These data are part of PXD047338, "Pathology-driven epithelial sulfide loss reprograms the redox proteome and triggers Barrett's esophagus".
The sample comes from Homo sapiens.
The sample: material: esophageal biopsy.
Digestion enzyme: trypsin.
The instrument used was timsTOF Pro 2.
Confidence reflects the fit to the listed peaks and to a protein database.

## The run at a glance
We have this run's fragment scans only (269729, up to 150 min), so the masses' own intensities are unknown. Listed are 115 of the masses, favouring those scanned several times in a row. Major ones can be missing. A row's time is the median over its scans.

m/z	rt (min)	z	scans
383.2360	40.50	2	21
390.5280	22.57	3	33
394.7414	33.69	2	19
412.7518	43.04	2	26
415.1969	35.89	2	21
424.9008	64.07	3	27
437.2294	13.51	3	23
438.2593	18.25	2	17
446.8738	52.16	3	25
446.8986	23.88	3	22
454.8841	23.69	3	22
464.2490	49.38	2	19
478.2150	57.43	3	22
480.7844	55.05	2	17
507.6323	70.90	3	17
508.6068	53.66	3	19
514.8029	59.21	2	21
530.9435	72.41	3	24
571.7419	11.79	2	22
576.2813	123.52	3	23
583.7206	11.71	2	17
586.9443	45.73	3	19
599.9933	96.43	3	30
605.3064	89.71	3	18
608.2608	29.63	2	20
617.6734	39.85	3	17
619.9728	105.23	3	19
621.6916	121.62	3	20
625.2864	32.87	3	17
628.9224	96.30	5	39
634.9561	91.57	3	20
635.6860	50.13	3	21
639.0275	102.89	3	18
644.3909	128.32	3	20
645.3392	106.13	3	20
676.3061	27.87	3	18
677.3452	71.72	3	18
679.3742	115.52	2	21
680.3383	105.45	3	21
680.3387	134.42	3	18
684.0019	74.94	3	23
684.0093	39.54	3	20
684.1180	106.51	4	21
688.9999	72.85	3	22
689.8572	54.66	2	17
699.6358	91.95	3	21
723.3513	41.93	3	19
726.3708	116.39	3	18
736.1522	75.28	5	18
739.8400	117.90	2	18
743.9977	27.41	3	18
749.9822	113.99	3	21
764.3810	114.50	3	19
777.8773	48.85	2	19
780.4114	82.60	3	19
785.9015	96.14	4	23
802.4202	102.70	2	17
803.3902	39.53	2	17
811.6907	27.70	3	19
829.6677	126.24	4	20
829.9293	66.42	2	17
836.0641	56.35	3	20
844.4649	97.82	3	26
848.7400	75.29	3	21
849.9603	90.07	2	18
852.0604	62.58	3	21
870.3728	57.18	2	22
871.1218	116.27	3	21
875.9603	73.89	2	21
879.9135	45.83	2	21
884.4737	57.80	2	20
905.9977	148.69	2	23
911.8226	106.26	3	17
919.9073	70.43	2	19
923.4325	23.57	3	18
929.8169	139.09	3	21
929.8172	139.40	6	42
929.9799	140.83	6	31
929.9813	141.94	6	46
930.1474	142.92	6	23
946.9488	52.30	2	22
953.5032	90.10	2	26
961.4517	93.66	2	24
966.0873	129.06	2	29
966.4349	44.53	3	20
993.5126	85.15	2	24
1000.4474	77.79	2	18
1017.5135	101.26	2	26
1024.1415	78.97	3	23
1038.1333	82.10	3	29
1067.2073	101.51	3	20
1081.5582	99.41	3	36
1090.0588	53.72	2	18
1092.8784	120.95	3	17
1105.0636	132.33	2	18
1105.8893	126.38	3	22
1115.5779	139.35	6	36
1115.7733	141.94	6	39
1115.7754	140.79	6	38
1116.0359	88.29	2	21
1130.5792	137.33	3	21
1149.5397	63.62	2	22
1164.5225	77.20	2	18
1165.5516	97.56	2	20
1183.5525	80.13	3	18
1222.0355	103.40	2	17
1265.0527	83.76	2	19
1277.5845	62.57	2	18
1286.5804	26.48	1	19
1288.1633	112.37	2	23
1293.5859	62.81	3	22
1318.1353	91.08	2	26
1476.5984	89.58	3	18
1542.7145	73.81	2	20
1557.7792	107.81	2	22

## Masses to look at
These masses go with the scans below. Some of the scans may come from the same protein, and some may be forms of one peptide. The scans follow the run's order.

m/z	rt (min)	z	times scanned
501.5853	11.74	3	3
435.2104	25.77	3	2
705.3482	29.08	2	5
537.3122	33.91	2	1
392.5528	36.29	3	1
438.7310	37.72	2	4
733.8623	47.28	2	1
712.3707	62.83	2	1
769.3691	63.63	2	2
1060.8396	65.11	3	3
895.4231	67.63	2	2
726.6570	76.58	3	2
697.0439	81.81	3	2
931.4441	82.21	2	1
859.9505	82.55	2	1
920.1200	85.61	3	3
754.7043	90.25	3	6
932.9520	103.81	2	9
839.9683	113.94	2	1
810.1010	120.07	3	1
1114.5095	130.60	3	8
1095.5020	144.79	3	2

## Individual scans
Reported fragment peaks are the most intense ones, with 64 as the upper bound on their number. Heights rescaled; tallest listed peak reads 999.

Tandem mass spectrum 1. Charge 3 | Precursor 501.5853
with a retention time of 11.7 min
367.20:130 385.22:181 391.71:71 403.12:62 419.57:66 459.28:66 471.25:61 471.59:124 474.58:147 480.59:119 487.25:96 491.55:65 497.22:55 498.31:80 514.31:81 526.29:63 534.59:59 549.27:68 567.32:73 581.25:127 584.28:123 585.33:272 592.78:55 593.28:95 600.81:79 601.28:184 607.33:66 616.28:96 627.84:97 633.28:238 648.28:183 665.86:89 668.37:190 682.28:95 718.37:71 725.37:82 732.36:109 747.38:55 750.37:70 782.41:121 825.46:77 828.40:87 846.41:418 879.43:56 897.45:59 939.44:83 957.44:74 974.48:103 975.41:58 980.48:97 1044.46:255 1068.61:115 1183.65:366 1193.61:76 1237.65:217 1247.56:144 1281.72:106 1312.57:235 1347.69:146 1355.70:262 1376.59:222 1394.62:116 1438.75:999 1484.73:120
Putative peptide: M(+15.99)TADGRLPADQRR
Confidence in the match: confident
Other contenders: none close
Explained peaks:
367.20:130[?] 385.22:181[?] 391.71:71[?] 403.12:62[?] 419.57:66[?] 459.28:66[y3] 471.25:61[?] 471.59:124[?] 474.58:147[?] 480.59:119[?] 487.25:96[?] 491.55:65[?] 497.22:55[?] 498.31:80[?] 514.31:81[?] 526.29:63[y9-NH3^2+] 534.59:59[?] 549.27:68[?] 567.32:73[?] 581.25:127[?] 584.28:123[b6-CH4SO] 585.33:272[?] 592.78:55[?] 593.28:95[?] 600.81:79[?] 601.28:184[?] 607.33:66[?] 616.28:96[?] 627.84:97[y11^2+] 633.28:238[?] 648.28:183[b6] 665.86:89[?] 668.37:190[?] 682.28:95[?] 718.37:71[?] 725.37:82[y6-NH3] 732.36:109[?] 747.38:55[?] 750.37:70[?] 782.41:121[?] 825.46:77[?] 828.40:87[?] 846.41:418[?] 879.43:56[?] 897.45:59[?] 939.44:83[?] 957.44:74[?] 974.48:103[?] 975.41:58[?] 980.48:97[b10-CH4SO] 1044.46:255[b10] 1068.61:115[y9] 1183.65:366[y10] 1193.61:76[?] 1237.65:217[y11-NH3] 1247.56:144[?] 1281.72:106[?] 1312.57:235[?] 1347.69:146[?] 1355.70:262[y12] 1376.59:222[?] 1394.62:116[?] 1438.75:999[?] 1484.73:120[?]

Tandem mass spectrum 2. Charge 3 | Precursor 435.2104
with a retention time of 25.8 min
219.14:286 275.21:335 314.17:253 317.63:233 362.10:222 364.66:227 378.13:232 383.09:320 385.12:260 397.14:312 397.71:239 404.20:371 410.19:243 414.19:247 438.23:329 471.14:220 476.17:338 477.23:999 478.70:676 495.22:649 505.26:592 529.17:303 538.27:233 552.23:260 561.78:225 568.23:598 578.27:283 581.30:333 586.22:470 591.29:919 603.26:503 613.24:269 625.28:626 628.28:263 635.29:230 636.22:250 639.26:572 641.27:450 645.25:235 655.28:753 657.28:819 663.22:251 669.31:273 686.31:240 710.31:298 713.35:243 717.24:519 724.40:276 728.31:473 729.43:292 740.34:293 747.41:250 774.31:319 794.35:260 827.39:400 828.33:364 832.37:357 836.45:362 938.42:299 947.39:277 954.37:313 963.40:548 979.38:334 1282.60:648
Putative peptide: YLAEVAAGDDKK + an aluminium ion in place of three protons (+23.958 Da) (site open)
Confidence in the match: tentative
Other contenders: none close
Explained peaks:
219.14:286[?] 275.21:335[y2] 314.17:253[?] 317.63:233[?] 362.10:222[?] 364.66:227[y7^2+] 378.13:232[?] 383.09:320[?] 385.12:260[?] 397.14:312[?] 397.71:239[?] 404.20:371[?] 410.19:243[?] 414.19:247[y3] 438.23:329[?] 471.14:220[?] 476.17:338[?] 477.23:999[b4] 478.70:676[?] 495.22:649[?] 505.26:592[?] 529.17:303[?] 538.27:233[?] 552.23:260[?] 561.78:225[y11-H2O^2+] 568.23:598[y5-H2O] 578.27:283[?] 581.30:333[?] 586.22:470[?] 591.29:919[?] 603.26:503[?] 613.24:269[?] 625.28:626[?] 628.28:263[?] 635.29:230[?] 636.22:250[?] 639.26:572[y6-H2O] 641.27:450[?] 645.25:235[?] 655.28:753[?] 657.28:819[y6] 663.22:251[?] 669.31:273[?] 686.31:240[?] 710.31:298[y7-H2O] 713.35:243[?] 717.24:519[?] 724.40:276[?] 728.31:473[y7] 729.43:292[?] 740.34:293[?] 747.41:250[?] 774.31:319[?] 794.35:260[?] 827.39:400[y8] 828.33:364[?] 832.37:357[?] 836.45:362[?] 938.42:299[y9-H2O] 947.39:277[?] 954.37:313[?] 963.40:548[?] 979.38:334[?] 1282.60:648[?]

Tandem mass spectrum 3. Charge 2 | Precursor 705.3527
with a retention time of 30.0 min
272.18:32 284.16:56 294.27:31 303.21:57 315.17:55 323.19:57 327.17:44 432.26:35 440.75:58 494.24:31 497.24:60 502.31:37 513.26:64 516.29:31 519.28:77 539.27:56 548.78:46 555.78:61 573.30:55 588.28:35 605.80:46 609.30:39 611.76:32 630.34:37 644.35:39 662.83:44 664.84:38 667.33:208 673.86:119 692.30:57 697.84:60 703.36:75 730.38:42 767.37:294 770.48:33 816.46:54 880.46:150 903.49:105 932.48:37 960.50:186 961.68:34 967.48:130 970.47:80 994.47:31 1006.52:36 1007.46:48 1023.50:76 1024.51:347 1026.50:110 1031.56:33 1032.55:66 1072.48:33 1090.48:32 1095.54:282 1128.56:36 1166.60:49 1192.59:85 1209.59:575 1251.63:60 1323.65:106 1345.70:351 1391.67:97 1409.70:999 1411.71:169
Putative peptide: SLNAGSLTM(+15.99)SEKR
Confidence in the match: confident
Other contenders: none close
Explained peaks:
272.18:32[?] 284.16:56[?] 294.27:31[?] 303.21:57[y2] 315.17:55[b3] 323.19:57[?] 327.17:44[?] 432.26:35[y3] 440.75:58[?] 494.24:31[?] 497.24:60[?] 502.31:37[?] 513.26:64[?] 516.29:31[?] 519.28:77[y4] 539.27:56[y10-H2O^2+] 548.78:46[?] 555.78:61[?] 573.30:55[?] 588.28:35[?] 605.80:46[?] 609.30:39[b12-H2O^2+] 611.76:32[?] 630.34:37[?] 644.35:39[?] 662.83:44[?] 664.84:38[?] 667.33:208[?] 673.86:119[?] 692.30:57[?] 697.84:60[?] 703.36:75[?] 730.38:42[?] 767.37:294[y6] 770.48:33[?] 816.46:54[y7-CH4SO] 880.46:150[y7] 903.49:105[y8-CH4SO] 932.48:37[?] 960.50:186[?] 961.68:34[?] 967.48:130[y8] 970.47:80[?] 994.47:31[?] 1006.52:36[?] 1007.46:48[?] 1023.50:76[?] 1024.51:347[y9] 1026.50:110[?] 1031.56:33[?] 1032.55:66[?] 1072.48:33[?] 1090.48:32[b11-NH3] 1095.54:282[y10] 1128.56:36[?] 1166.60:49[?] 1192.59:85[?] 1209.59:575[y11] 1251.63:60[?] 1323.65:106[?] 1345.70:351[?] 1391.67:97[?] 1409.70:999[prec] 1411.71:169[?]

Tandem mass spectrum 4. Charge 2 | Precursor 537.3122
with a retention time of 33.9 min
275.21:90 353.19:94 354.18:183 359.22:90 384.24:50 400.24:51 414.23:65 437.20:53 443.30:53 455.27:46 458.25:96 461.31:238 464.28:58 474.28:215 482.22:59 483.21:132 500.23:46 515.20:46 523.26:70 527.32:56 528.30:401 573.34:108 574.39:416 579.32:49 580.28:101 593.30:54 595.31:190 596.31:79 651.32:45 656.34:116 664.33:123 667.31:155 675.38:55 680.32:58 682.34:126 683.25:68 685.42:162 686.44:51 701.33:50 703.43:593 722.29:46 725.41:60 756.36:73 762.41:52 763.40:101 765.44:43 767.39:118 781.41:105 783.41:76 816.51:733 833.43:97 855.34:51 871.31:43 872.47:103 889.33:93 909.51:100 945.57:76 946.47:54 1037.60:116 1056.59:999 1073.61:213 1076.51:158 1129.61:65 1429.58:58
Putative peptide: QELELSVKK
Confidence in the match: confident
Other contenders: none close
Explained peaks:
275.21:90[y2] 353.19:94[b3-H2O] 354.18:183[?] 359.22:90[?] 384.24:50[?] 400.24:51[y7-NH3^2+] 414.23:65[?] 437.20:53[?] 443.30:53[y4-H2O] 455.27:46[?] 458.25:96[?] 461.31:238[y4] 464.28:58[y8-H2O^2+] 474.28:215[?] 482.22:59[b4-H2O] 483.21:132[b4-NH3] 500.23:46[b4] 515.20:46[?] 523.26:70[?] 527.32:56[?] 528.30:401[prec-H2O^2+] 573.34:108[?] 574.39:416[y5] 579.32:49[?] 580.28:101[?] 593.30:54[?] 595.31:190[b5-H2O] 596.31:79[?] 651.32:45[?] 656.34:116[?] 664.33:123[?] 667.31:155[?] 675.38:55[?] 680.32:58[?] 682.34:126[b6-H2O] 683.25:68[?] 685.42:162[y6-H2O] 686.44:51[?] 701.33:50[?] 703.43:593[y6] 722.29:46[?] 725.41:60[?] 756.36:73[?] 762.41:52[?] 763.40:101[?] 765.44:43[?] 767.39:118[?] 781.41:105[b7-H2O] 783.41:76[?] 816.51:733[y7] 833.43:97[?] 855.34:51[?] 871.31:43[?] 872.47:103[?] 889.33:93[?] 909.51:100[b8-H2O] 945.57:76[y8] 946.47:54[?] 1037.60:116[?] 1056.59:999[?] 1073.61:213[?] 1076.51:158[?] 1129.61:65[?] 1429.58:58[?]

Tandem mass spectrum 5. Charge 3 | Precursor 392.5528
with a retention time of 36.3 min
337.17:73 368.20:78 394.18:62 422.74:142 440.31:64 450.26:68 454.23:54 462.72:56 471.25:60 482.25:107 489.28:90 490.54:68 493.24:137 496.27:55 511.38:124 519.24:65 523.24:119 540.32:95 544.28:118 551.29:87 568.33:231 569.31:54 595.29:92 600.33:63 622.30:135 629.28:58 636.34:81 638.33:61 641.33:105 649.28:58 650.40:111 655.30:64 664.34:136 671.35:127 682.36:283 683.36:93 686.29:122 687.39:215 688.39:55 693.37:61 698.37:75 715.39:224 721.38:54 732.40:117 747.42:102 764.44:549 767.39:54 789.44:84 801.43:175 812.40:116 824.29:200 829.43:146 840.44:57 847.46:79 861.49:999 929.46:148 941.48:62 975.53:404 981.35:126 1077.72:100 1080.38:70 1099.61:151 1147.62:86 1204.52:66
Putative peptide: SLNPNRVTFK
Confidence in the match: confident
Other contenders: none close
Explained peaks:
337.17:73[?] 368.20:78[?] 394.18:62[?] 422.74:142[y7-NH3^2+] 440.31:64[?] 450.26:68[?] 454.23:54[?] 462.72:56[?] 471.25:60[?] 482.25:107[NPNR internal] 489.28:90[?] 490.54:68[?] 493.24:137[?] 496.27:55[?] 511.38:124[?] 519.24:65[?] 523.24:119[?] 540.32:95[?] 544.28:118[?] 551.29:87[?] 568.33:231[?] 569.31:54[?] 595.29:92[?] 600.33:63[?] 622.30:135[?] 629.28:58[?] 636.34:81[?] 638.33:61[?] 641.33:105[?] 649.28:58[?] 650.40:111[y5] 655.30:64[?] 664.34:136[b6-H2O] 671.35:127[?] 682.36:283[b6] 683.36:93[?] 686.29:122[?] 687.39:215[?] 688.39:55[?] 693.37:61[?] 698.37:75[?] 715.39:224[PNRVTF internal] 721.38:54[?] 732.40:117[?] 747.42:102[?] 764.44:549[y6] 767.39:54[?] 789.44:84[?] 801.43:175[?] 812.40:116[?] 824.29:200[?] 829.43:146[?] 840.44:57[?] 847.46:79[?] 861.49:999[y7] 929.46:148[?] 941.48:62[?] 975.53:404[y8] 981.35:126[?] 1077.72:100[?] 1080.38:70[?] 1099.61:151[?] 1147.62:86[?] 1204.52:66[?]

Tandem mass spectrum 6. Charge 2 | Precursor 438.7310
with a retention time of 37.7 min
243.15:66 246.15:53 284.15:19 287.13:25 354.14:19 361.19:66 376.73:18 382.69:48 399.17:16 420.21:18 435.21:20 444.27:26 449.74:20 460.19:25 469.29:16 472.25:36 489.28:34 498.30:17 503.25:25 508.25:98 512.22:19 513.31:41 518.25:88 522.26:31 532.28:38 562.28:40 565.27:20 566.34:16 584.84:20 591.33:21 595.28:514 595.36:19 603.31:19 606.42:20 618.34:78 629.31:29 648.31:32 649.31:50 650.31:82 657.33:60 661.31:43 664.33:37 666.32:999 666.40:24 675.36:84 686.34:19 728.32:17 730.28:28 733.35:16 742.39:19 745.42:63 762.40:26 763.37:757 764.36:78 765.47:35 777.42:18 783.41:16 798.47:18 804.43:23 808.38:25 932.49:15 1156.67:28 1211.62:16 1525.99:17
Putative peptide: LPASFDAR
Confidence in the match: confident
Other contenders: none close
Explained peaks:
243.15:66[?] 246.15:53[y2] 284.15:19[?] 287.13:25[?] 354.14:19[?] 361.19:66[y3] 376.73:18[?] 382.69:48[?] 399.17:16[?] 420.21:18[?] 435.21:20[?] 444.27:26[?] 449.74:20[?] 460.19:25[?] 469.29:16[?] 472.25:36[?] 489.28:34[?] 498.30:17[?] 503.25:25[?] 508.25:98[y4] 512.22:19[?] 513.31:41[?] 518.25:88[?] 522.26:31[?] 532.28:38[?] 562.28:40[?] 565.27:20[?] 566.34:16[?] 584.84:20[?] 591.33:21[?] 595.28:514[y5] 595.36:19[?] 603.31:19[?] 606.42:20[?] 618.34:78[?] 629.31:29[?] 648.31:32[y6-H2O] 649.31:50[y6-NH3] 650.31:82[?] 657.33:60[?] 661.31:43[?] 664.33:37[?] 666.32:999[y6] 666.40:24[?] 675.36:84[?] 686.34:19[?] 728.32:17[?] 730.28:28[?] 733.35:16[?] 742.39:19[?] 745.42:63[?] 762.40:26[?] 763.37:757[y7] 764.36:78[?] 765.47:35[?] 777.42:18[?] 783.41:16[?] 798.47:18[?] 804.43:23[?] 808.38:25[?] 932.49:15[?] 1156.67:28[?] 1211.62:16[?] 1525.99:17[?]

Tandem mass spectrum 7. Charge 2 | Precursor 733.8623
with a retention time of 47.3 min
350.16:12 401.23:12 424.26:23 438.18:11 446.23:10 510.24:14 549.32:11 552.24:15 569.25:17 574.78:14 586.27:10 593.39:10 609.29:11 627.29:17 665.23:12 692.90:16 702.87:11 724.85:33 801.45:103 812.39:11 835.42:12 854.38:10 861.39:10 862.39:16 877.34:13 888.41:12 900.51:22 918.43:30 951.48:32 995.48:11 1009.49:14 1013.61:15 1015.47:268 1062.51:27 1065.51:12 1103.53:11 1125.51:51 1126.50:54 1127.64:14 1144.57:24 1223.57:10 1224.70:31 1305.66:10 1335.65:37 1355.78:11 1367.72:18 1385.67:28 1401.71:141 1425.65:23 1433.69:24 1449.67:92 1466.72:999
Putative peptide: (-17.03)-QLVQPGPHAM(+15.99)YAR
Confidence in the match: fairly confident
Other contenders: none close
Explained peaks:
350.16:12[?] 401.23:12[?] 424.26:23[?] 438.18:11[?] 446.23:10[?] 510.24:14[?] 549.32:11[?] 552.24:15[?] 569.25:17[?] 574.78:14[?] 586.27:10[?] 593.39:10[?] 609.29:11[?] 627.29:17[y5] 665.23:12[?] 692.90:16[?] 702.87:11[?] 724.85:33[prec-H2O^2+] 801.45:103[?] 812.39:11[?] 835.42:12[?] 854.38:10[?] 861.39:10[y7] 862.39:16[?] 877.34:13[?] 888.41:12[?] 900.51:22[?] 918.43:30[y8] 951.48:32[y9-CH4SO] 995.48:11[?] 1009.49:14[?] 1013.61:15[?] 1015.47:268[y9] 1062.51:27[?] 1065.51:12[?] 1103.53:11[?] 1125.51:51[?] 1126.50:54[y10-NH3] 1127.64:14[?] 1144.57:24[?] 1223.57:10[?] 1224.70:31[?] 1305.66:10[?] 1335.65:37[?] 1355.78:11[?] 1367.72:18[?] 1385.67:28[?] 1401.71:141[?] 1425.65:23[?] 1433.69:24[?] 1449.67:92[?] 1466.72:999[prec]

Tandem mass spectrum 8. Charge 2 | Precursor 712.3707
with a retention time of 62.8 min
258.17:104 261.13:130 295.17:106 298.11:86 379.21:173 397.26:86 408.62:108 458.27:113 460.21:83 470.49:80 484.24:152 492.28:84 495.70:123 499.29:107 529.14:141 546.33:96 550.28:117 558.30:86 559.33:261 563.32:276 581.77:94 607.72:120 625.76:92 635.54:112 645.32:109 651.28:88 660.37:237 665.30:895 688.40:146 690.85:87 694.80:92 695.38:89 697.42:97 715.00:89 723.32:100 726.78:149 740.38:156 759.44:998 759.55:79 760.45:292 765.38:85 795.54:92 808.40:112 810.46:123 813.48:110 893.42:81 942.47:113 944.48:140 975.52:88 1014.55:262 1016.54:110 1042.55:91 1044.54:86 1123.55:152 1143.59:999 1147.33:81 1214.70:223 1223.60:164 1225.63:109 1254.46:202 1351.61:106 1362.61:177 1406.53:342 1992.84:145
Putative peptide: VTYKAPVPTGEVY
Confidence in the match: confident
Other contenders: none close
Explained peaks:
258.17:104[?] 261.13:130[?] 295.17:106[?] 298.11:86[?] 379.21:173[?] 397.26:86[?] 408.62:108[?] 458.27:113[?] 460.21:83[?] 470.49:80[?] 484.24:152[PTGEV internal] 492.28:84[b4] 495.70:123[?] 499.29:107[?] 529.14:141[?] 546.33:96[?] 550.28:117[?] 558.30:86[?] 559.33:261[?] 563.32:276[b5] 581.77:94[?] 607.72:120[?] 625.76:92[?] 635.54:112[?] 645.32:109[?] 651.28:88[?] 660.37:237[b6] 665.30:895[y6] 688.40:146[?] 690.85:87[?] 694.80:92[?] 695.38:89[?] 697.42:97[?] 715.00:89[?] 723.32:100[?] 726.78:149[?] 740.38:156[?] 759.44:998[b7] 759.55:79[?] 760.45:292[?] 765.38:85[?] 795.54:92[?] 808.40:112[?] 810.46:123[?] 813.48:110[?] 893.42:81[?] 942.47:113[?] 944.48:140[?] 975.52:88[?] 1014.55:262[b10] 1016.54:110[?] 1042.55:91[y10-H2O] 1044.54:86[?] 1123.55:152[?] 1143.59:999[b11] 1147.33:81[?] 1214.70:223[?] 1223.60:164[y11] 1225.63:109[b12-NH3] 1254.46:202[?] 1351.61:106[?] 1362.61:177[?] 1406.53:342[?] 1992.84:145[?]

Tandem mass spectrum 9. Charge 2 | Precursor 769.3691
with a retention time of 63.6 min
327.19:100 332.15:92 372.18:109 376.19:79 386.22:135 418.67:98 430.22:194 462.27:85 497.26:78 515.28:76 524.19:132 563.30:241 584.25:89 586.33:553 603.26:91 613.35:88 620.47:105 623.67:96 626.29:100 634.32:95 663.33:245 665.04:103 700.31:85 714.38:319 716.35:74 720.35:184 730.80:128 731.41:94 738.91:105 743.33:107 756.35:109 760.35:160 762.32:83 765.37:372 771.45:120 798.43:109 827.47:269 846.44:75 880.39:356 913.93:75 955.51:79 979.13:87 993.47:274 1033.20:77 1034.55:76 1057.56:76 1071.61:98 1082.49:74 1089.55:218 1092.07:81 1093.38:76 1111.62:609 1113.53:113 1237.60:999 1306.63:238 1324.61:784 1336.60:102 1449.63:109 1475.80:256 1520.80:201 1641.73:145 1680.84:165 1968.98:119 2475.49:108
Putative peptide: VNSPFLDSDSSLEK
Confidence in the match: fairly confident
Other contenders: none close
Explained peaks:
327.19:100[?] 332.15:92[?] 372.18:109[?] 376.19:79[?] 386.22:135[?] 418.67:98[?] 430.22:194[?] 462.27:85[?] 497.26:78[?] 515.28:76[?] 524.19:132[?] 563.30:241[y5] 584.25:89[?] 586.33:553[?] 603.26:91[?] 613.35:88[?] 620.47:105[?] 623.67:96[?] 626.29:100[?] 634.32:95[?] 663.33:245[?] 665.04:103[?] 700.31:85[?] 714.38:319[?] 716.35:74[?] 720.35:184[?] 730.80:128[?] 731.41:94[?] 738.91:105[?] 743.33:107[?] 756.35:109[b7-NH3] 760.35:160[?] 762.32:83[?] 765.37:372[y7] 771.45:120[?] 798.43:109[?] 827.47:269[?] 846.44:75[?] 880.39:356[y8] 913.93:75[?] 955.51:79[?] 979.13:87[?] 993.47:274[y9] 1033.20:77[?] 1034.55:76[?] 1057.56:76[?] 1071.61:98[?] 1082.49:74[?] 1089.55:218[?] 1092.07:81[?] 1093.38:76[?] 1111.62:609[?] 1113.53:113[?] 1237.60:999[y11] 1306.63:238[y12-H2O] 1324.61:784[y12] 1336.60:102[?] 1449.63:109[?] 1475.80:256[?] 1520.80:201[?] 1641.73:145[?] 1680.84:165[?] 1968.98:119[?] 2475.49:108[?]

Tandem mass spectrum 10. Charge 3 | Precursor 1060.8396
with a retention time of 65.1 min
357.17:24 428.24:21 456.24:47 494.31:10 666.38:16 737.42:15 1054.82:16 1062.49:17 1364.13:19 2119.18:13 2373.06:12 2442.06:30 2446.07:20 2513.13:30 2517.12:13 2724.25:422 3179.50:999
Putative peptide: VADGLPLAASM(+15.99)QEDEQSGRDLQQYQSQAK as its M+1 isotope
Confidence in the match: tentative
Other contenders: none close
Explained peaks:
357.17:24[?] 428.24:21[?] 456.24:47[b5] 494.31:10[?] 666.38:16[b7] 737.42:15[b8] 1054.82:16[prec-NH3^3+] 1062.49:17[?] 1364.13:19[?] 2119.18:13[?] 2373.06:12[?] 2442.06:30[?] 2446.07:20[?] 2513.13:30[?] 2517.12:13[?] 2724.25:422[y24] 3179.50:999[prec]

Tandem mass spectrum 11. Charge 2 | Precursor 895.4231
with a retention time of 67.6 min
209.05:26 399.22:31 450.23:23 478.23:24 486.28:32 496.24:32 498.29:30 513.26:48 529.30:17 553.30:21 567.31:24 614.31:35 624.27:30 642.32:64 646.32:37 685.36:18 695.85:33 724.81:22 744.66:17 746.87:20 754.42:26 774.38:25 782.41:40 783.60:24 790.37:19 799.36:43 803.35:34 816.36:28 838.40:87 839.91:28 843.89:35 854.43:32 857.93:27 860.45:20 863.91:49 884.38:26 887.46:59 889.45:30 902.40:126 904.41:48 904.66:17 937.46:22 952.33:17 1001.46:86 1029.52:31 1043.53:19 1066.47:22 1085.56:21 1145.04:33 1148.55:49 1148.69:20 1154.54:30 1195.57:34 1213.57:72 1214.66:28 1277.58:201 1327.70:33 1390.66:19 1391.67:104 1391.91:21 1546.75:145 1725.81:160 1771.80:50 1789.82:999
Putative peptide: NEGVIEFVSYSDM(+15.99)KR
Confidence in the match: confident
Other contenders: none close
Explained peaks:
209.05:26[?] 399.22:31[EGVI internal] 450.23:23[?] 478.23:24[?] 486.28:32[?] 496.24:32[b5-NH3] 498.29:30[?] 513.26:48[b5] 529.30:17[?] 553.30:21[?] 567.31:24[?] 614.31:35[a6] 624.27:30[?] 642.32:64[b6] 646.32:37[?] 685.36:18[?] 695.85:33[y11^2+] 724.81:22[?] 744.66:17[?] 746.87:20[?] 754.42:26[?] 774.38:25[?] 782.41:40[?] 783.60:24[?] 790.37:19[?] 799.36:43[b14-H2O^2+] 803.35:34[?] 816.36:28[?] 838.40:87[y14^2+] 839.91:28[?] 843.89:35[?] 854.43:32[?] 857.93:27[?] 860.45:20[?] 863.91:49[?] 884.38:26[y7-H2O] 887.46:59[?] 889.45:30[?] 902.40:126[y7] 904.41:48[?] 904.66:17[?] 937.46:22[?] 952.33:17[?] 1001.46:86[y8] 1029.52:31[?] 1043.53:19[?] 1066.47:22[?] 1085.56:21[?] 1145.04:33[?] 1148.55:49[y9] 1148.69:20[?] 1154.54:30[?] 1195.57:34[?] 1213.57:72[?] 1214.66:28[?] 1277.58:201[y10] 1327.70:33[?] 1390.66:19[y11] 1391.67:104[?] 1391.91:21[?] 1546.75:145[y13] 1725.81:160[?] 1771.80:50[?] 1789.82:999[prec]

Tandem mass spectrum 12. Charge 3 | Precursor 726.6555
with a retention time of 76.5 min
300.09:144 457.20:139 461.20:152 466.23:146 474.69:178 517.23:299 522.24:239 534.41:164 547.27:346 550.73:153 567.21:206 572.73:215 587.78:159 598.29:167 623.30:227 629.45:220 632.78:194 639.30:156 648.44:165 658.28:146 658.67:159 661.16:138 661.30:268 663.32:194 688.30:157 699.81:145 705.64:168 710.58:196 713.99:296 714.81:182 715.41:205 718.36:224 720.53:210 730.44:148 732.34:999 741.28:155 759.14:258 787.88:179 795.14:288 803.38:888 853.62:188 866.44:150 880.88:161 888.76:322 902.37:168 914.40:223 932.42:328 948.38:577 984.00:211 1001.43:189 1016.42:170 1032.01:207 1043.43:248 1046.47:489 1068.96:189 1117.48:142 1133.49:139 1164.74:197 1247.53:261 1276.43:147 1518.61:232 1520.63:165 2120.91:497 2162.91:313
Putative peptide: FFGHGAEDSLADQAANEWGR
Confidence in the match: fairly confident
Other contenders: none close
Explained peaks:
300.09:144[?] 457.20:139[?] 461.20:152[?] 466.23:146[y8^2+] 474.69:178[b9^2+] 517.23:299[?] 522.24:239[b10-H2O^2+] 534.41:164[?] 547.27:346[y4] 550.73:153[?] 567.21:206[?] 572.73:215[?] 587.78:159[?] 598.29:167[?] 623.30:227[?] 629.45:220[?] 632.78:194[?] 639.30:156[?] 648.44:165[?] 658.28:146[?] 658.67:159[?] 661.16:138[?] 661.30:268[y5] 663.32:194[?] 688.30:157[b13^2+] 699.81:145[?] 705.64:168[?] 710.58:196[?] 713.99:296[?] 714.81:182[b14-H2O^2+] 715.41:205[?] 718.36:224[?] 720.53:210[?] 730.44:148[?] 732.34:999[y6] 741.28:155[?] 759.14:258[?] 787.88:179[?] 795.14:288[?] 803.38:888[y7] 853.62:188[?] 866.44:150[?] 880.88:161[b17^2+] 888.76:322[?] 902.37:168[?] 914.40:223[y8-NH3] 932.42:328[?] 948.38:577[b9] 984.00:211[?] 1001.43:189[?] 1016.42:170[?] 1032.01:207[?] 1043.43:248[?] 1046.47:489[y9] 1068.96:189[?] 1117.48:142[y10] 1133.49:139[?] 1164.74:197[?] 1247.53:261[b12] 1276.43:147[?] 1518.61:232[?] 1520.63:165[?] 2120.91:497[?] 2162.91:313[?]

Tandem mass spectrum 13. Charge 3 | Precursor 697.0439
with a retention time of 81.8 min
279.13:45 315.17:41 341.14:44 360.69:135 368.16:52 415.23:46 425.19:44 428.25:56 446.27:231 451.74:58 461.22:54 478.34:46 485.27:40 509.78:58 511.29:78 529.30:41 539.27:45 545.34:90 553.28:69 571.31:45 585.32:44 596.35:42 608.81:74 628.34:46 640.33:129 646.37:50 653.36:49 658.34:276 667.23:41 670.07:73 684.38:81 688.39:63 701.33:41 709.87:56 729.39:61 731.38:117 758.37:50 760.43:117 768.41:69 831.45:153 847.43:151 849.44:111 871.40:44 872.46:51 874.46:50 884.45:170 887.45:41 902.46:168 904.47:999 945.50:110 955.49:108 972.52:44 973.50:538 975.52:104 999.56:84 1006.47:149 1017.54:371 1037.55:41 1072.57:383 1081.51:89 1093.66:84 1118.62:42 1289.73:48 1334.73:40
Putative peptide: ELKESAPFAVIGSNTVVEAK
Confidence in the match: confident
Other contenders: none close
Explained peaks:
279.13:45[?] 315.17:41[NTV internal] 341.14:44[?] 360.69:135[?] 368.16:52[?] 415.23:46[y8-H2O^2+] 425.19:44[?] 428.25:56[y4-H2O] 446.27:231[y4] 451.74:58[b8^2+] 461.22:54[?] 478.34:46[?] 485.27:40[?] 509.78:58[?] 511.29:78[?] 529.30:41[?] 539.27:45[?] 545.34:90[y5] 553.28:69[?] 571.31:45[?] 585.32:44[y12-H2O^2+] 596.35:42[?] 608.81:74[?] 628.34:46[?] 640.33:129[b6-H2O] 646.37:50[y6] 653.36:49[?] 658.34:276[b6] 667.23:41[?] 670.07:73[?] 684.38:81[?] 688.39:63[?] 701.33:41[?] 709.87:56[?] 729.39:61[?] 731.38:117[?] 758.37:50[?] 760.43:117[y7] 768.41:69[?] 831.45:153[?] 847.43:151[?] 849.44:111[?] 871.40:44[?] 872.46:51[?] 874.46:50[a8] 884.45:170[b8-H2O] 887.45:41[y9-NH3] 902.46:168[b8] 904.47:999[y9] 945.50:110[a9] 955.49:108[b9-H2O] 972.52:44[?] 973.50:538[b9] 975.52:104[?] 999.56:84[y10-H2O] 1006.47:149[?] 1017.54:371[?] 1037.55:41[?] 1072.57:383[b10] 1081.51:89[?] 1093.66:84[?] 1118.62:42[?] 1289.73:48[?] 1334.73:40[y13]

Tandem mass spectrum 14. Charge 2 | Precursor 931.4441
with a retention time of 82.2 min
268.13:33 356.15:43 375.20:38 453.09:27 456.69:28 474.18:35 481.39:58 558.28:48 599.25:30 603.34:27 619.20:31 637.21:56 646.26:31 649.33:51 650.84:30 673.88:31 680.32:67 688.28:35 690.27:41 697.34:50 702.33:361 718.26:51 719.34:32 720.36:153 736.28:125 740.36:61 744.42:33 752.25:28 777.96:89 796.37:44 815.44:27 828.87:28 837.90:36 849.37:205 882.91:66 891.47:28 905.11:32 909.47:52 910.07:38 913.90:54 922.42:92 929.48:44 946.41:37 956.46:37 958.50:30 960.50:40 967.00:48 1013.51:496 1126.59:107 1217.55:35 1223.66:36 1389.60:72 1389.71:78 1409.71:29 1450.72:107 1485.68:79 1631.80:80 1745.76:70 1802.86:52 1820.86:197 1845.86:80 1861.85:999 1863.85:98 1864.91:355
Putative peptide: DGDSVM(+31.99)VLPTIPEEEAK
Confidence in the match: tentative
Other contenders: none close
Explained peaks:
268.13:33[?] 356.15:43[?] 375.20:38[?] 453.09:27[?] 456.69:28[?] 474.18:35[b5] 481.39:58[?] 558.28:48[?] 599.25:30[?] 603.34:27[?] 619.20:31[b6-H2O] 637.21:56[b6] 646.26:31[?] 649.33:51[?] 650.84:30[?] 673.88:31[?] 680.32:67[?] 688.28:35[?] 690.27:41[?] 697.34:50[?] 702.33:361[y6] 718.26:51[b7-H2O] 719.34:32[?] 720.36:153[?] 736.28:125[b7] 740.36:61[?] 744.42:33[?] 752.25:28[?] 777.96:89[?] 796.37:44[?] 815.44:27[?] 828.87:28[?] 837.90:36[?] 849.37:205[b8] 882.91:66[?] 891.47:28[?] 905.11:32[?] 909.47:52[?] 910.07:38[?] 913.90:54[?] 922.42:92[prec-H2O^2+] 929.48:44[?] 946.41:37[b9] 956.46:37[?] 958.50:30[?] 960.50:40[?] 967.00:48[?] 1013.51:496[y9] 1126.59:107[y10] 1217.55:35[?] 1223.66:36[?] 1389.60:72[?] 1389.71:78[?] 1409.71:29[?] 1450.72:107[?] 1485.68:79[?] 1631.80:80[?] 1745.76:70[?] 1802.86:52[?] 1820.86:197[?] 1845.86:80[?] 1861.85:999[?] 1863.85:98[?] 1864.91:355[?]

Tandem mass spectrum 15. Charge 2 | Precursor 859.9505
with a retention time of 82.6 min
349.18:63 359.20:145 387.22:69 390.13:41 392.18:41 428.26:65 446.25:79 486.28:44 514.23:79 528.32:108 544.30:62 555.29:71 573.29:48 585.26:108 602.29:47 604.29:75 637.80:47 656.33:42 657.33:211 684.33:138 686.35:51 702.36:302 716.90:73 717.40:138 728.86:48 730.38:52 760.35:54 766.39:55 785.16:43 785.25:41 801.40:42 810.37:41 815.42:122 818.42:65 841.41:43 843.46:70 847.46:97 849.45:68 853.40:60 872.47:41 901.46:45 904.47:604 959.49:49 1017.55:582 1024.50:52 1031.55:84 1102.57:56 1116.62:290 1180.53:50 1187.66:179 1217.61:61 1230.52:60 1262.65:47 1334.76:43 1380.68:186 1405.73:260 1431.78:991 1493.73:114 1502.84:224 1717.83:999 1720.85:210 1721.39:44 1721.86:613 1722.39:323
Putative peptide: ESAPFAVIGSNTVVEAK
Confidence in the match: confident
Other contenders: none close
Explained peaks:
349.18:63[?] 359.20:145[?] 387.22:69[?] 390.13:41[?] 392.18:41[?] 428.26:65[?] 446.25:79[?] 486.28:44[?] 514.23:79[b5-H2O] 528.32:108[?] 544.30:62[?] 555.29:71[?] 573.29:48[?] 585.26:108[b6-H2O] 602.29:47[?] 604.29:75[?] 637.80:47[?] 656.33:42[?] 657.33:211[?] 684.33:138[b7-H2O] 686.35:51[?] 702.36:302[?] 716.90:73[?] 717.40:138[?] 728.86:48[?] 730.38:52[?] 760.35:54[?] 766.39:55[?] 785.16:43[?] 785.25:41[?] 801.40:42[?] 810.37:41[?] 815.42:122[b8] 818.42:65[?] 841.41:43[?] 843.46:70[?] 847.46:97[y8] 849.45:68[?] 853.40:60[?] 872.47:41[?] 901.46:45[?] 904.47:604[y9] 959.49:49[b10] 1017.55:582[y10] 1024.50:52[?] 1031.55:84[?] 1102.57:56[?] 1116.62:290[y11] 1180.53:50[?] 1187.66:179[y12] 1217.61:61[?] 1230.52:60[?] 1262.65:47[?] 1334.76:43[y13] 1380.68:186[?] 1405.73:260[?] 1431.78:991[y14] 1493.73:114[?] 1502.84:224[y15] 1717.83:999[?] 1720.85:210[?] 1721.39:44[?] 1721.86:613[?] 1722.39:323[?]

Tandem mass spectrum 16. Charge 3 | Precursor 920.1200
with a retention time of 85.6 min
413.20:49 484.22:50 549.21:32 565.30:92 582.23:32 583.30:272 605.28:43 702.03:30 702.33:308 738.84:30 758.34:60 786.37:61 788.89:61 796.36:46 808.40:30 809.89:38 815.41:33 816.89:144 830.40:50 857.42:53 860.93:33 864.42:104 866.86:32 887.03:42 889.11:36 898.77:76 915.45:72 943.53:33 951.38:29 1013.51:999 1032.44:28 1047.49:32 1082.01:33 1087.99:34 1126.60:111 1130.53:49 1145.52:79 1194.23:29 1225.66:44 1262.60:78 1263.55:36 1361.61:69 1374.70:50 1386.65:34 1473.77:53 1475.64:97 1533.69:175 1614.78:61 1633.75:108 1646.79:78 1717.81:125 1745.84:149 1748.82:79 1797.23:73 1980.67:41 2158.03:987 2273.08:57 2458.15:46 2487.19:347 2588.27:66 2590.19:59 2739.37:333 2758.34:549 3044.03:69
Putative peptide: VATPVDWKDGDSVM(+31.99)VLPTIPEEEAK
Confidence in the match: doubtful
Other contenders: VATPVDW(+31.99)KDGDSVMVLPTIPEEEAK [doubtful]
The peaks do not settle the modification site.
Explained peaks, taking the likeliest candidate:
413.20:49[?] 484.22:50[?] 549.21:32[?] 565.30:92[b6-H2O] 582.23:32[?] 583.30:272[b6] 605.28:43[y5] 702.03:30[?] 702.33:308[y6] 738.84:30[?] 758.34:60[b14-H2O^2+] 786.37:61[?] 788.89:61[?] 796.36:46[?] 808.40:30[?] 809.89:38[?] 815.41:33[y7] 816.89:144[b15^2+] 830.40:50[?] 857.42:53[?] 860.93:33[?] 864.42:104[b16-H2O^2+] 866.86:32[?] 887.03:42[?] 889.11:36[?] 898.77:76[?] 915.45:72[?] 943.53:33[?] 951.38:29[?] 1013.51:999[y9] 1032.44:28[?] 1047.49:32[?] 1082.01:33[?] 1087.99:34[?] 1126.60:111[y10] 1130.53:49[?] 1145.52:79[?] 1194.23:29[?] 1225.66:44[y11] 1262.60:78[b23-NH3^2+] 1263.55:36[?] 1361.61:69[?] 1374.70:50[?] 1386.65:34[?] 1473.77:53[?] 1475.64:97[?] 1533.69:175[b14] 1614.78:61[?] 1633.75:108[?] 1646.79:78[?] 1717.81:125[?] 1745.84:149[b16] 1748.82:79[?] 1797.23:73[?] 1980.67:41[?] 2158.03:987[y19-H2O] 2273.08:57[y20-H2O] 2458.15:46[?] 2487.19:347[y22] 2588.27:66[y23] 2590.19:59[?] 2739.37:333[?] 2758.34:549[prec] 3044.03:69[?]

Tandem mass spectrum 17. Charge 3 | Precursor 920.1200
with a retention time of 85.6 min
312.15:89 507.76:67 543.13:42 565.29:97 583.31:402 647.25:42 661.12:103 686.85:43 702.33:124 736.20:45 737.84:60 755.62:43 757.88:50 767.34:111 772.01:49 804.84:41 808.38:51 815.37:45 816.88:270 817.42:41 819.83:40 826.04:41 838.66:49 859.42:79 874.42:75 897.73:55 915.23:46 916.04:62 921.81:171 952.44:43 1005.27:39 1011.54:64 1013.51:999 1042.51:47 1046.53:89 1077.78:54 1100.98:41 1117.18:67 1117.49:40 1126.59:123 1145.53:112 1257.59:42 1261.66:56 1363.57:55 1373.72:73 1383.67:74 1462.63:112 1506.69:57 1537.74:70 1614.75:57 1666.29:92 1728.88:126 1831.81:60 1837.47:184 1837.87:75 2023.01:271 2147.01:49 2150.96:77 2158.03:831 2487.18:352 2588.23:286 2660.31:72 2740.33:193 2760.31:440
Putative peptide: VATPVDW(+15.99)KDGDSVM(+15.99)VLPTIPEEEAK
Confidence in the match: doubtful
Other contenders: none close
Explained peaks:
312.15:89[?] 507.76:67[?] 543.13:42[?] 565.29:97[b6-H2O] 583.31:402[b6] 647.25:42[?] 661.12:103[?] 686.85:43[y12^2+] 702.33:124[y6] 736.20:45[?] 737.84:60[?] 755.62:43[?] 757.88:50[?] 767.34:111[b14^2+] 772.01:49[?] 804.84:41[?] 808.38:51[b15-NH3^2+] 815.37:45[?] 816.88:270[b15^2+] 817.42:41[?] 819.83:40[?] 826.04:41[?] 838.66:49[?] 859.42:79[?] 874.42:75[?] 897.73:55[?] 915.23:46[?] 916.04:62[?] 921.81:171[?] 952.44:43[?] 1005.27:39[?] 1011.54:64[?] 1013.51:999[y9] 1042.51:47[?] 1046.53:89[?] 1077.78:54[?] 1100.98:41[?] 1117.18:67[?] 1117.49:40[?] 1126.59:123[y10] 1145.53:112[?] 1257.59:42[?] 1261.66:56[?] 1363.57:55[?] 1373.72:73[?] 1383.67:74[?] 1462.63:112[?] 1506.69:57[?] 1537.74:70[?] 1614.75:57[b15-H2O] 1666.29:92[?] 1728.88:126[?] 1831.81:60[?] 1837.47:184[?] 1837.87:75[?] 2023.01:271[?] 2147.01:49[?] 2150.96:77[?] 2158.03:831[y19-H2O] 2487.18:352[y22] 2588.23:286[y23] 2660.31:72[?] 2740.33:193[?] 2760.31:440[?]

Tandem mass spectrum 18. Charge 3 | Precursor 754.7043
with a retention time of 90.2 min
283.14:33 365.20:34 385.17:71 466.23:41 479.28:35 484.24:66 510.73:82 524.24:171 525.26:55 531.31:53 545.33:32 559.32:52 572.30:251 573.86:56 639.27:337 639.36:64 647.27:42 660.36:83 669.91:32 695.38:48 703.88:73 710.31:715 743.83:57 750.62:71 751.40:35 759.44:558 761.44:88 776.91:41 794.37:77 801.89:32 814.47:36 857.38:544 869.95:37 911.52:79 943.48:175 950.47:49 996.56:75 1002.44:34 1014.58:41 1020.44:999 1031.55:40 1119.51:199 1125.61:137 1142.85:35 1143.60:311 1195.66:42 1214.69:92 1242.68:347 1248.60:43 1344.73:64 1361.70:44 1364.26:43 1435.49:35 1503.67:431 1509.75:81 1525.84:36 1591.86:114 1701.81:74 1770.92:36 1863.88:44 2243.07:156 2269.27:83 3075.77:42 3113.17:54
Compared with scan 8, the neutral mass is about 838.36 Da heavier. Recurring here: that scan's b6, b7 and b11. Moved by the same mass: scan 8's y6 to 1503.67 (y13 here).
Putative peptide: VTYKAPVPTGEVYFADSFDR
Confidence in the match: confident
Other contenders: none close
Explained peaks:
283.14:33[?] 365.20:34[?] 385.17:71[PTGE internal] 466.23:41[?] 479.28:35[b9^2+] 484.24:66[PTGEV internal] 510.73:82[y8^2+] 524.24:171[y4] 525.26:55[?] 531.31:53[?] 545.33:32[?] 559.32:52[?] 572.30:251[b11^2+] 573.86:56[?] 639.27:337[y5] 639.36:64[?] 647.27:42[?] 660.36:83[b6] 669.91:32[?] 695.38:48[?] 703.88:73[?] 710.31:715[y6] 743.83:57[y13-NH3^2+] 750.62:71[?] 751.40:35[?] 759.44:558[b7] 761.44:88[?] 776.91:41[b14^2+] 794.37:77[?] 801.89:32[y14^2+] 814.47:36[?] 857.38:544[y7] 869.95:37[b16^2+] 911.52:79[?] 943.48:175[?] 950.47:49[?] 996.56:75[b10-H2O] 1002.44:34[y8-H2O] 1014.58:41[b10] 1020.44:999[y8] 1031.55:40[?] 1119.51:199[y9] 1125.61:137[b11-H2O] 1142.85:35[?] 1143.60:311[b11] 1195.66:42[?] 1214.69:92[?] 1242.68:347[b12] 1248.60:43[?] 1344.73:64[?] 1361.70:44[?] 1364.26:43[?] 1435.49:35[?] 1503.67:431[y13] 1509.75:81[?] 1525.84:36[?] 1591.86:114[?] 1701.81:74[?] 1770.92:36[?] 1863.88:44[?] 2243.07:156[?] 2269.27:83[?] 3075.77:42[?] 3113.17:54[?]

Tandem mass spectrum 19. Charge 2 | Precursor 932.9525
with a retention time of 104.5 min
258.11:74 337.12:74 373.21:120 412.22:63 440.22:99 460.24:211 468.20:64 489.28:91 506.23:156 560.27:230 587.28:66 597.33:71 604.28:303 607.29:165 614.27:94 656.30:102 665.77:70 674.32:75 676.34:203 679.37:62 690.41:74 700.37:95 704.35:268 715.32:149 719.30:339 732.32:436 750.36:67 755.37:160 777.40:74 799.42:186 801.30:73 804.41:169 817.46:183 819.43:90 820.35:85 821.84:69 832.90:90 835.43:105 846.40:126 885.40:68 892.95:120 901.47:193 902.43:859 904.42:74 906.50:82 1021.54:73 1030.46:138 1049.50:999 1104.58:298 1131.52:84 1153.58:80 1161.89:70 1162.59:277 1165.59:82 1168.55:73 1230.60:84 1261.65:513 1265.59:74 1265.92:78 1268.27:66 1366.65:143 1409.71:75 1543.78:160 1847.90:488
Putative peptide: EQLQDM(+15.99)GLVDLFSPEK
Confidence in the match: fairly confident
Other contenders: none close
Explained peaks:
258.11:74[b2] 337.12:74[?] 373.21:120[y3] 412.22:63[?] 440.22:99[?] 460.24:211[y4] 468.20:64[?] 489.28:91[?] 506.23:156[?] 560.27:230[?] 587.28:66[?] 597.33:71[?] 604.28:303[?] 607.29:165[y5] 614.27:94[b5] 656.30:102[?] 665.77:70[?] 674.32:75[?] 676.34:203[?] 679.37:62[?] 690.41:74[?] 700.37:95[?] 704.35:268[?] 715.32:149[?] 719.30:339[?] 732.32:436[?] 750.36:67[?] 755.37:160[?] 777.40:74[?] 799.42:186[?] 801.30:73[b7-NH3] 804.41:169[y14^2+] 817.46:183[?] 819.43:90[?] 820.35:85[?] 821.84:69[?] 832.90:90[?] 835.43:105[y7] 846.40:126[?] 885.40:68[?] 892.95:120[?] 901.47:193[?] 902.43:859[?] 904.42:74[?] 906.50:82[?] 1021.54:73[?] 1030.46:138[?] 1049.50:999[?] 1104.58:298[y10] 1131.52:84[?] 1153.58:80[?] 1161.89:70[?] 1162.59:277[?] 1165.59:82[?] 1168.55:73[?] 1230.60:84[?] 1261.65:513[?] 1265.59:74[?] 1265.92:78[?] 1268.27:66[?] 1366.65:143[y12] 1409.71:75[?] 1543.78:160[y14-CH4SO] 1847.90:488[?]

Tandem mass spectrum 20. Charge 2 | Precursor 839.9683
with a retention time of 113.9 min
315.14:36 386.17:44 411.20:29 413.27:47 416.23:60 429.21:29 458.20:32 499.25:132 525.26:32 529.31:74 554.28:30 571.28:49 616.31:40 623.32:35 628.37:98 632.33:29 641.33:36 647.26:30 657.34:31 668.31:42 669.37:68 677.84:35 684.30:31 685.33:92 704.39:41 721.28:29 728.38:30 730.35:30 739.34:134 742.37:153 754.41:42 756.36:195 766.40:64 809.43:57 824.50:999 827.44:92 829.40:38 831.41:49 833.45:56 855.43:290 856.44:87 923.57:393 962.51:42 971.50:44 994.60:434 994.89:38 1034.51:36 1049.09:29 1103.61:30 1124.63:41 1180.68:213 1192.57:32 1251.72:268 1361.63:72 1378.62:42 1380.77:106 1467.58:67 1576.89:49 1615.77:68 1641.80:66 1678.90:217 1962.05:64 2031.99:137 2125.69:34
Putative peptide: NALEAWAVPVVLGPSR
Confidence in the match: confident
Other contenders: none close
Explained peaks:
315.14:36[?] 386.17:44[?] 411.20:29[?] 413.27:47[?] 416.23:60[y4] 429.21:29[?] 458.20:32[EAWA internal] 499.25:132[b5] 525.26:32[?] 529.31:74[y5] 554.28:30[?] 571.28:49[?] 616.31:40[?] 623.32:35[?] 628.37:98[y6] 632.33:29[?] 641.33:36[?] 647.26:30[?] 657.34:31[a6] 668.31:42[b6-NH3] 669.37:68[?] 677.84:35[?] 684.30:31[?] 685.33:92[b6] 704.39:41[?] 721.28:29[?] 728.38:30[a7] 730.35:30[?] 739.34:134[b7-NH3] 742.37:153[?] 754.41:42[?] 756.36:195[b7] 766.40:64[?] 809.43:57[?] 824.50:999[y8] 827.44:92[a8] 829.40:38[?] 831.41:49[?] 833.45:56[?] 855.43:290[b8] 856.44:87[?] 923.57:393[y9] 962.51:42[?] 971.50:44[?] 994.60:434[y10] 994.89:38[?] 1034.51:36[b10-NH3] 1049.09:29[?] 1103.61:30[?] 1124.63:41[?] 1180.68:213[y11] 1192.57:32[?] 1251.72:268[y12] 1361.63:72[?] 1378.62:42[?] 1380.77:106[y13] 1467.58:67[?] 1576.89:49[?] 1615.77:68[?] 1641.80:66[?] 1678.90:217[?] 1962.05:64[?] 2031.99:137[?] 2125.69:34[?]

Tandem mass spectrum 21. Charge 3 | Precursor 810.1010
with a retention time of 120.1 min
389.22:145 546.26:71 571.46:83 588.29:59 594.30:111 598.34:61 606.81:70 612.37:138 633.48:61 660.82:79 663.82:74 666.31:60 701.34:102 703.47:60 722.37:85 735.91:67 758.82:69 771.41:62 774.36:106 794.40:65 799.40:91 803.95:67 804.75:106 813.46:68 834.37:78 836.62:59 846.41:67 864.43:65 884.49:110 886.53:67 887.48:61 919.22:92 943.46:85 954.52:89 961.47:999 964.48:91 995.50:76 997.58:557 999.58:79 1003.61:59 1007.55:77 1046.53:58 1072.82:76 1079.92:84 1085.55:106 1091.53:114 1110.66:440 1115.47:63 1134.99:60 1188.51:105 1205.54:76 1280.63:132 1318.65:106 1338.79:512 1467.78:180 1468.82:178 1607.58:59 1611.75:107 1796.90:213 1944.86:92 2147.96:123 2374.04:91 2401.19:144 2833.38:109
Putative peptide: ALFARPDLLLLDEPTNM(+15.99)LDVR
Confidence in the match: fairly confident
Other contenders: none close
Explained peaks:
389.22:145[y3] 546.26:71[?] 571.46:83[?] 588.29:59[?] 594.30:111[?] 598.34:61[?] 606.81:70[?] 612.37:138[?] 633.48:61[?] 660.82:79[?] 663.82:74[?] 666.31:60[?] 701.34:102[?] 703.47:60[?] 722.37:85[?] 735.91:67[?] 758.82:69[?] 771.41:62[b7] 774.36:106[?] 794.40:65[?] 799.40:91[?] 803.95:67[?] 804.75:106[?] 813.46:68[?] 834.37:78[?] 836.62:59[?] 846.41:67[y7-H2O] 864.43:65[y7] 884.49:110[b8] 886.53:67[?] 887.48:61[?] 919.22:92[?] 943.46:85[y8-H2O] 954.52:89[?] 961.47:999[y8] 964.48:91[?] 995.50:76[?] 997.58:557[b9] 999.58:79[?] 1003.61:59[?] 1007.55:77[?] 1046.53:58[?] 1072.82:76[?] 1079.92:84[?] 1085.55:106[?] 1091.53:114[?] 1110.66:440[b10] 1115.47:63[?] 1134.99:60[?] 1188.51:105[y10-NH3] 1205.54:76[y10] 1280.63:132[?] 1318.65:106[?] 1338.79:512[b12] 1467.78:180[?] 1468.82:178[?] 1607.58:59[?] 1611.75:107[?] 1796.90:213[?] 1944.86:92[?] 2147.96:123[?] 2374.04:91[?] 2401.19:144[?] 2833.38:109[?]

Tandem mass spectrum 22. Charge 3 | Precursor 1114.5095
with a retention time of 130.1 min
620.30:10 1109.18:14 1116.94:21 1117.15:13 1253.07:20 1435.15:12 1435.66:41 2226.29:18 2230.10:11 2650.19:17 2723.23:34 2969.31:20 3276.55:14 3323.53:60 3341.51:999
Putative peptide: ATSNVFAM(+15.99)FDQSQIQEFKEAFNM(+15.99)IDQNR
Confidence in the match: tentative
Other contenders: none close
Explained peaks:
620.30:10[b6] 1109.18:14[?] 1116.94:21[?] 1117.15:13[?] 1253.07:20[?] 1435.15:12[y23^2+] 1435.66:41[?] 2226.29:18[?] 2230.10:11[?] 2650.19:17[?] 2723.23:34[?] 2969.31:20[?] 3276.55:14[?] 3323.53:60[?] 3341.51:999[prec]

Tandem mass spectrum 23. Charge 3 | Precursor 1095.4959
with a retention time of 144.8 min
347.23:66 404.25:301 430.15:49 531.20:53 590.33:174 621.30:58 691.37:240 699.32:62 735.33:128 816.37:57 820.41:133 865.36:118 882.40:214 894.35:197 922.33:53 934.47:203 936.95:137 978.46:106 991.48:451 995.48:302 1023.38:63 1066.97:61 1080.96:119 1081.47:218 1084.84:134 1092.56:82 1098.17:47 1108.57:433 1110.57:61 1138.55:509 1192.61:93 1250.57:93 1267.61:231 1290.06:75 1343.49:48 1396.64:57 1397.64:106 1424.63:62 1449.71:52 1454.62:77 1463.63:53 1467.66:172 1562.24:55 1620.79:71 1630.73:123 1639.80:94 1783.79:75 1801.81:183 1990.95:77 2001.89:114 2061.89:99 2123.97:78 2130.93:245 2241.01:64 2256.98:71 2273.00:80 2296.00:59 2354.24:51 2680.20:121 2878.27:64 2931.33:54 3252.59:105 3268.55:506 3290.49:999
Putative peptide: SGTIFDNFLITDDEEYADNFGKATWGETK
Confidence in the match: tentative
Other contenders: none close
Explained peaks:
347.23:66[?] 404.25:301[?] 430.15:49[?] 531.20:53[?] 590.33:174[?] 621.30:58[b6] 691.37:240[?] 699.32:62[?] 735.33:128[b7] 816.37:57[?] 820.41:133[?] 865.36:118[b8-NH3] 882.40:214[b8] 894.35:197[?] 922.33:53[?] 934.47:203[?] 936.95:137[?] 978.46:106[b9-NH3] 991.48:451[?] 995.48:302[b9] 1023.38:63[?] 1066.97:61[?] 1080.96:119[?] 1081.47:218[?] 1084.84:134[?] 1092.56:82[?] 1098.17:47[?] 1108.57:433[b10] 1110.57:61[?] 1138.55:509[?] 1192.61:93[b11-NH3] 1250.57:93[?] 1267.61:231[?] 1290.06:75[?] 1343.49:48[?] 1396.64:57[?] 1397.64:106[?] 1424.63:62[?] 1449.71:52[?] 1454.62:77[?] 1463.63:53[y25^2+] 1467.66:172[?] 1562.24:55[?] 1620.79:71[?] 1630.73:123[?] 1639.80:94[?] 1783.79:75[?] 1801.81:183[?] 1990.95:77[?] 2001.89:114[?] 2061.89:99[?] 2123.97:78[?] 2130.93:245[?] 2241.01:64[?] 2256.98:71[?] 2273.00:80[y20-NH3] 2296.00:59[?] 2354.24:51[?] 2680.20:121[?] 2878.27:64[?] 2931.33:54[?] 3252.59:105[?] 3268.55:506[?] 3290.49:999[?]

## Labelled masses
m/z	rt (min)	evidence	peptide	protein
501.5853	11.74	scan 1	M(+15.99)TADGRLPADQRR	SLC25A11
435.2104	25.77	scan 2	YLAEVAAGDDKK plus an aluminium ion in place of three protons (+23.958 Da), site not determined (only a guess)	YWHAZ, if the peptide is right
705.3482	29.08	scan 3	SLNAGSLTM(+15.99)SEKR	UGP2
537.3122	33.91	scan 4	QELELSVKK	UGP2
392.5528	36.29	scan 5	SLNPNRVTFK	SERPINC1
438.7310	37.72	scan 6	LPASFDAR	CTSB
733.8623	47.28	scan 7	(-17.03)-QLVQPGPHAM(+15.99)YAR	PRSS27
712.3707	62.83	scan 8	VTYKAPVPTGEVY	CANX
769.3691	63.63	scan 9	VNSPFLDSDSSLEK	CRYBG3
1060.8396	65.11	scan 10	VADGLPLAASM(+15.99)QEDEQSGRDLQQYQSQAK as its M+1 isotope (only a guess)	SEC22B, if the peptide is right
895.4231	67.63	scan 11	NEGVIEFVSYSDM(+15.99)KR	SRSF4
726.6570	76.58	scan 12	FFGHGAEDSLADQAANEWGR	SAA1
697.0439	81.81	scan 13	ELKESAPFAVIGSNTVVEAK	SEPTIN5
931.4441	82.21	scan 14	DGDSVM(+31.99)VLPTIPEEEAK (only a guess)	PRDX6, if the peptide is right
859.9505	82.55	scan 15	ESAPFAVIGSNTVVEAK	SEPTIN5
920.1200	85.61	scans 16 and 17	VATPVDW(+15.99)KDGDSVM(+15.99)VLPTIPEEEAK (only a guess)	PRDX6, if the peptide is right
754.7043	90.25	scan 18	VTYKAPVPTGEVYFADSFDR	CANX
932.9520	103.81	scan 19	EQLQDM(+15.99)GLVDLFSPEK	SERPINC1
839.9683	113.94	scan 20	NALEAWAVPVVLGPSR	FUT3 (or a close relative)
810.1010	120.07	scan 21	ALFARPDLLLLDEPTNM(+15.99)LDVR	ABCF3
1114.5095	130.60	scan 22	ATSNVFAM(+15.99)FDQSQIQEFKEAFNM(+15.99)IDQNR (uncertain)	MYL12A (or a close relative), if the peptide is right
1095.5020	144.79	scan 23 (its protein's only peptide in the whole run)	SGTIFDNFLITDDEEYADNFGKATWGETK (uncertain)	CALR3, if the peptide is right (rests on one peptide)

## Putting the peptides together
- Scans 3 and 4: 2 peptides of UTP--glucose-1-phosphate uridylyltransferase (UGP2, Q16851). These scans cover residues 26-34 and 410-422 of its 508 residues.
- Scans 5 and 19: 2 peptides of Antithrombin-III (SERPINC1, P01008). These scans cover residues 365-380 and 426-435 of its 464 residues.
- Scans 8 and 18: 2 peptides of Calnexin (CANX, P27824). These scans cover residues 58-77 of its 592 residues.
- Scans 13 and 15: 2 peptides of Septin-5 (SEPTIN5, Q99719). These scans cover residues 237-256 of its 369 residues.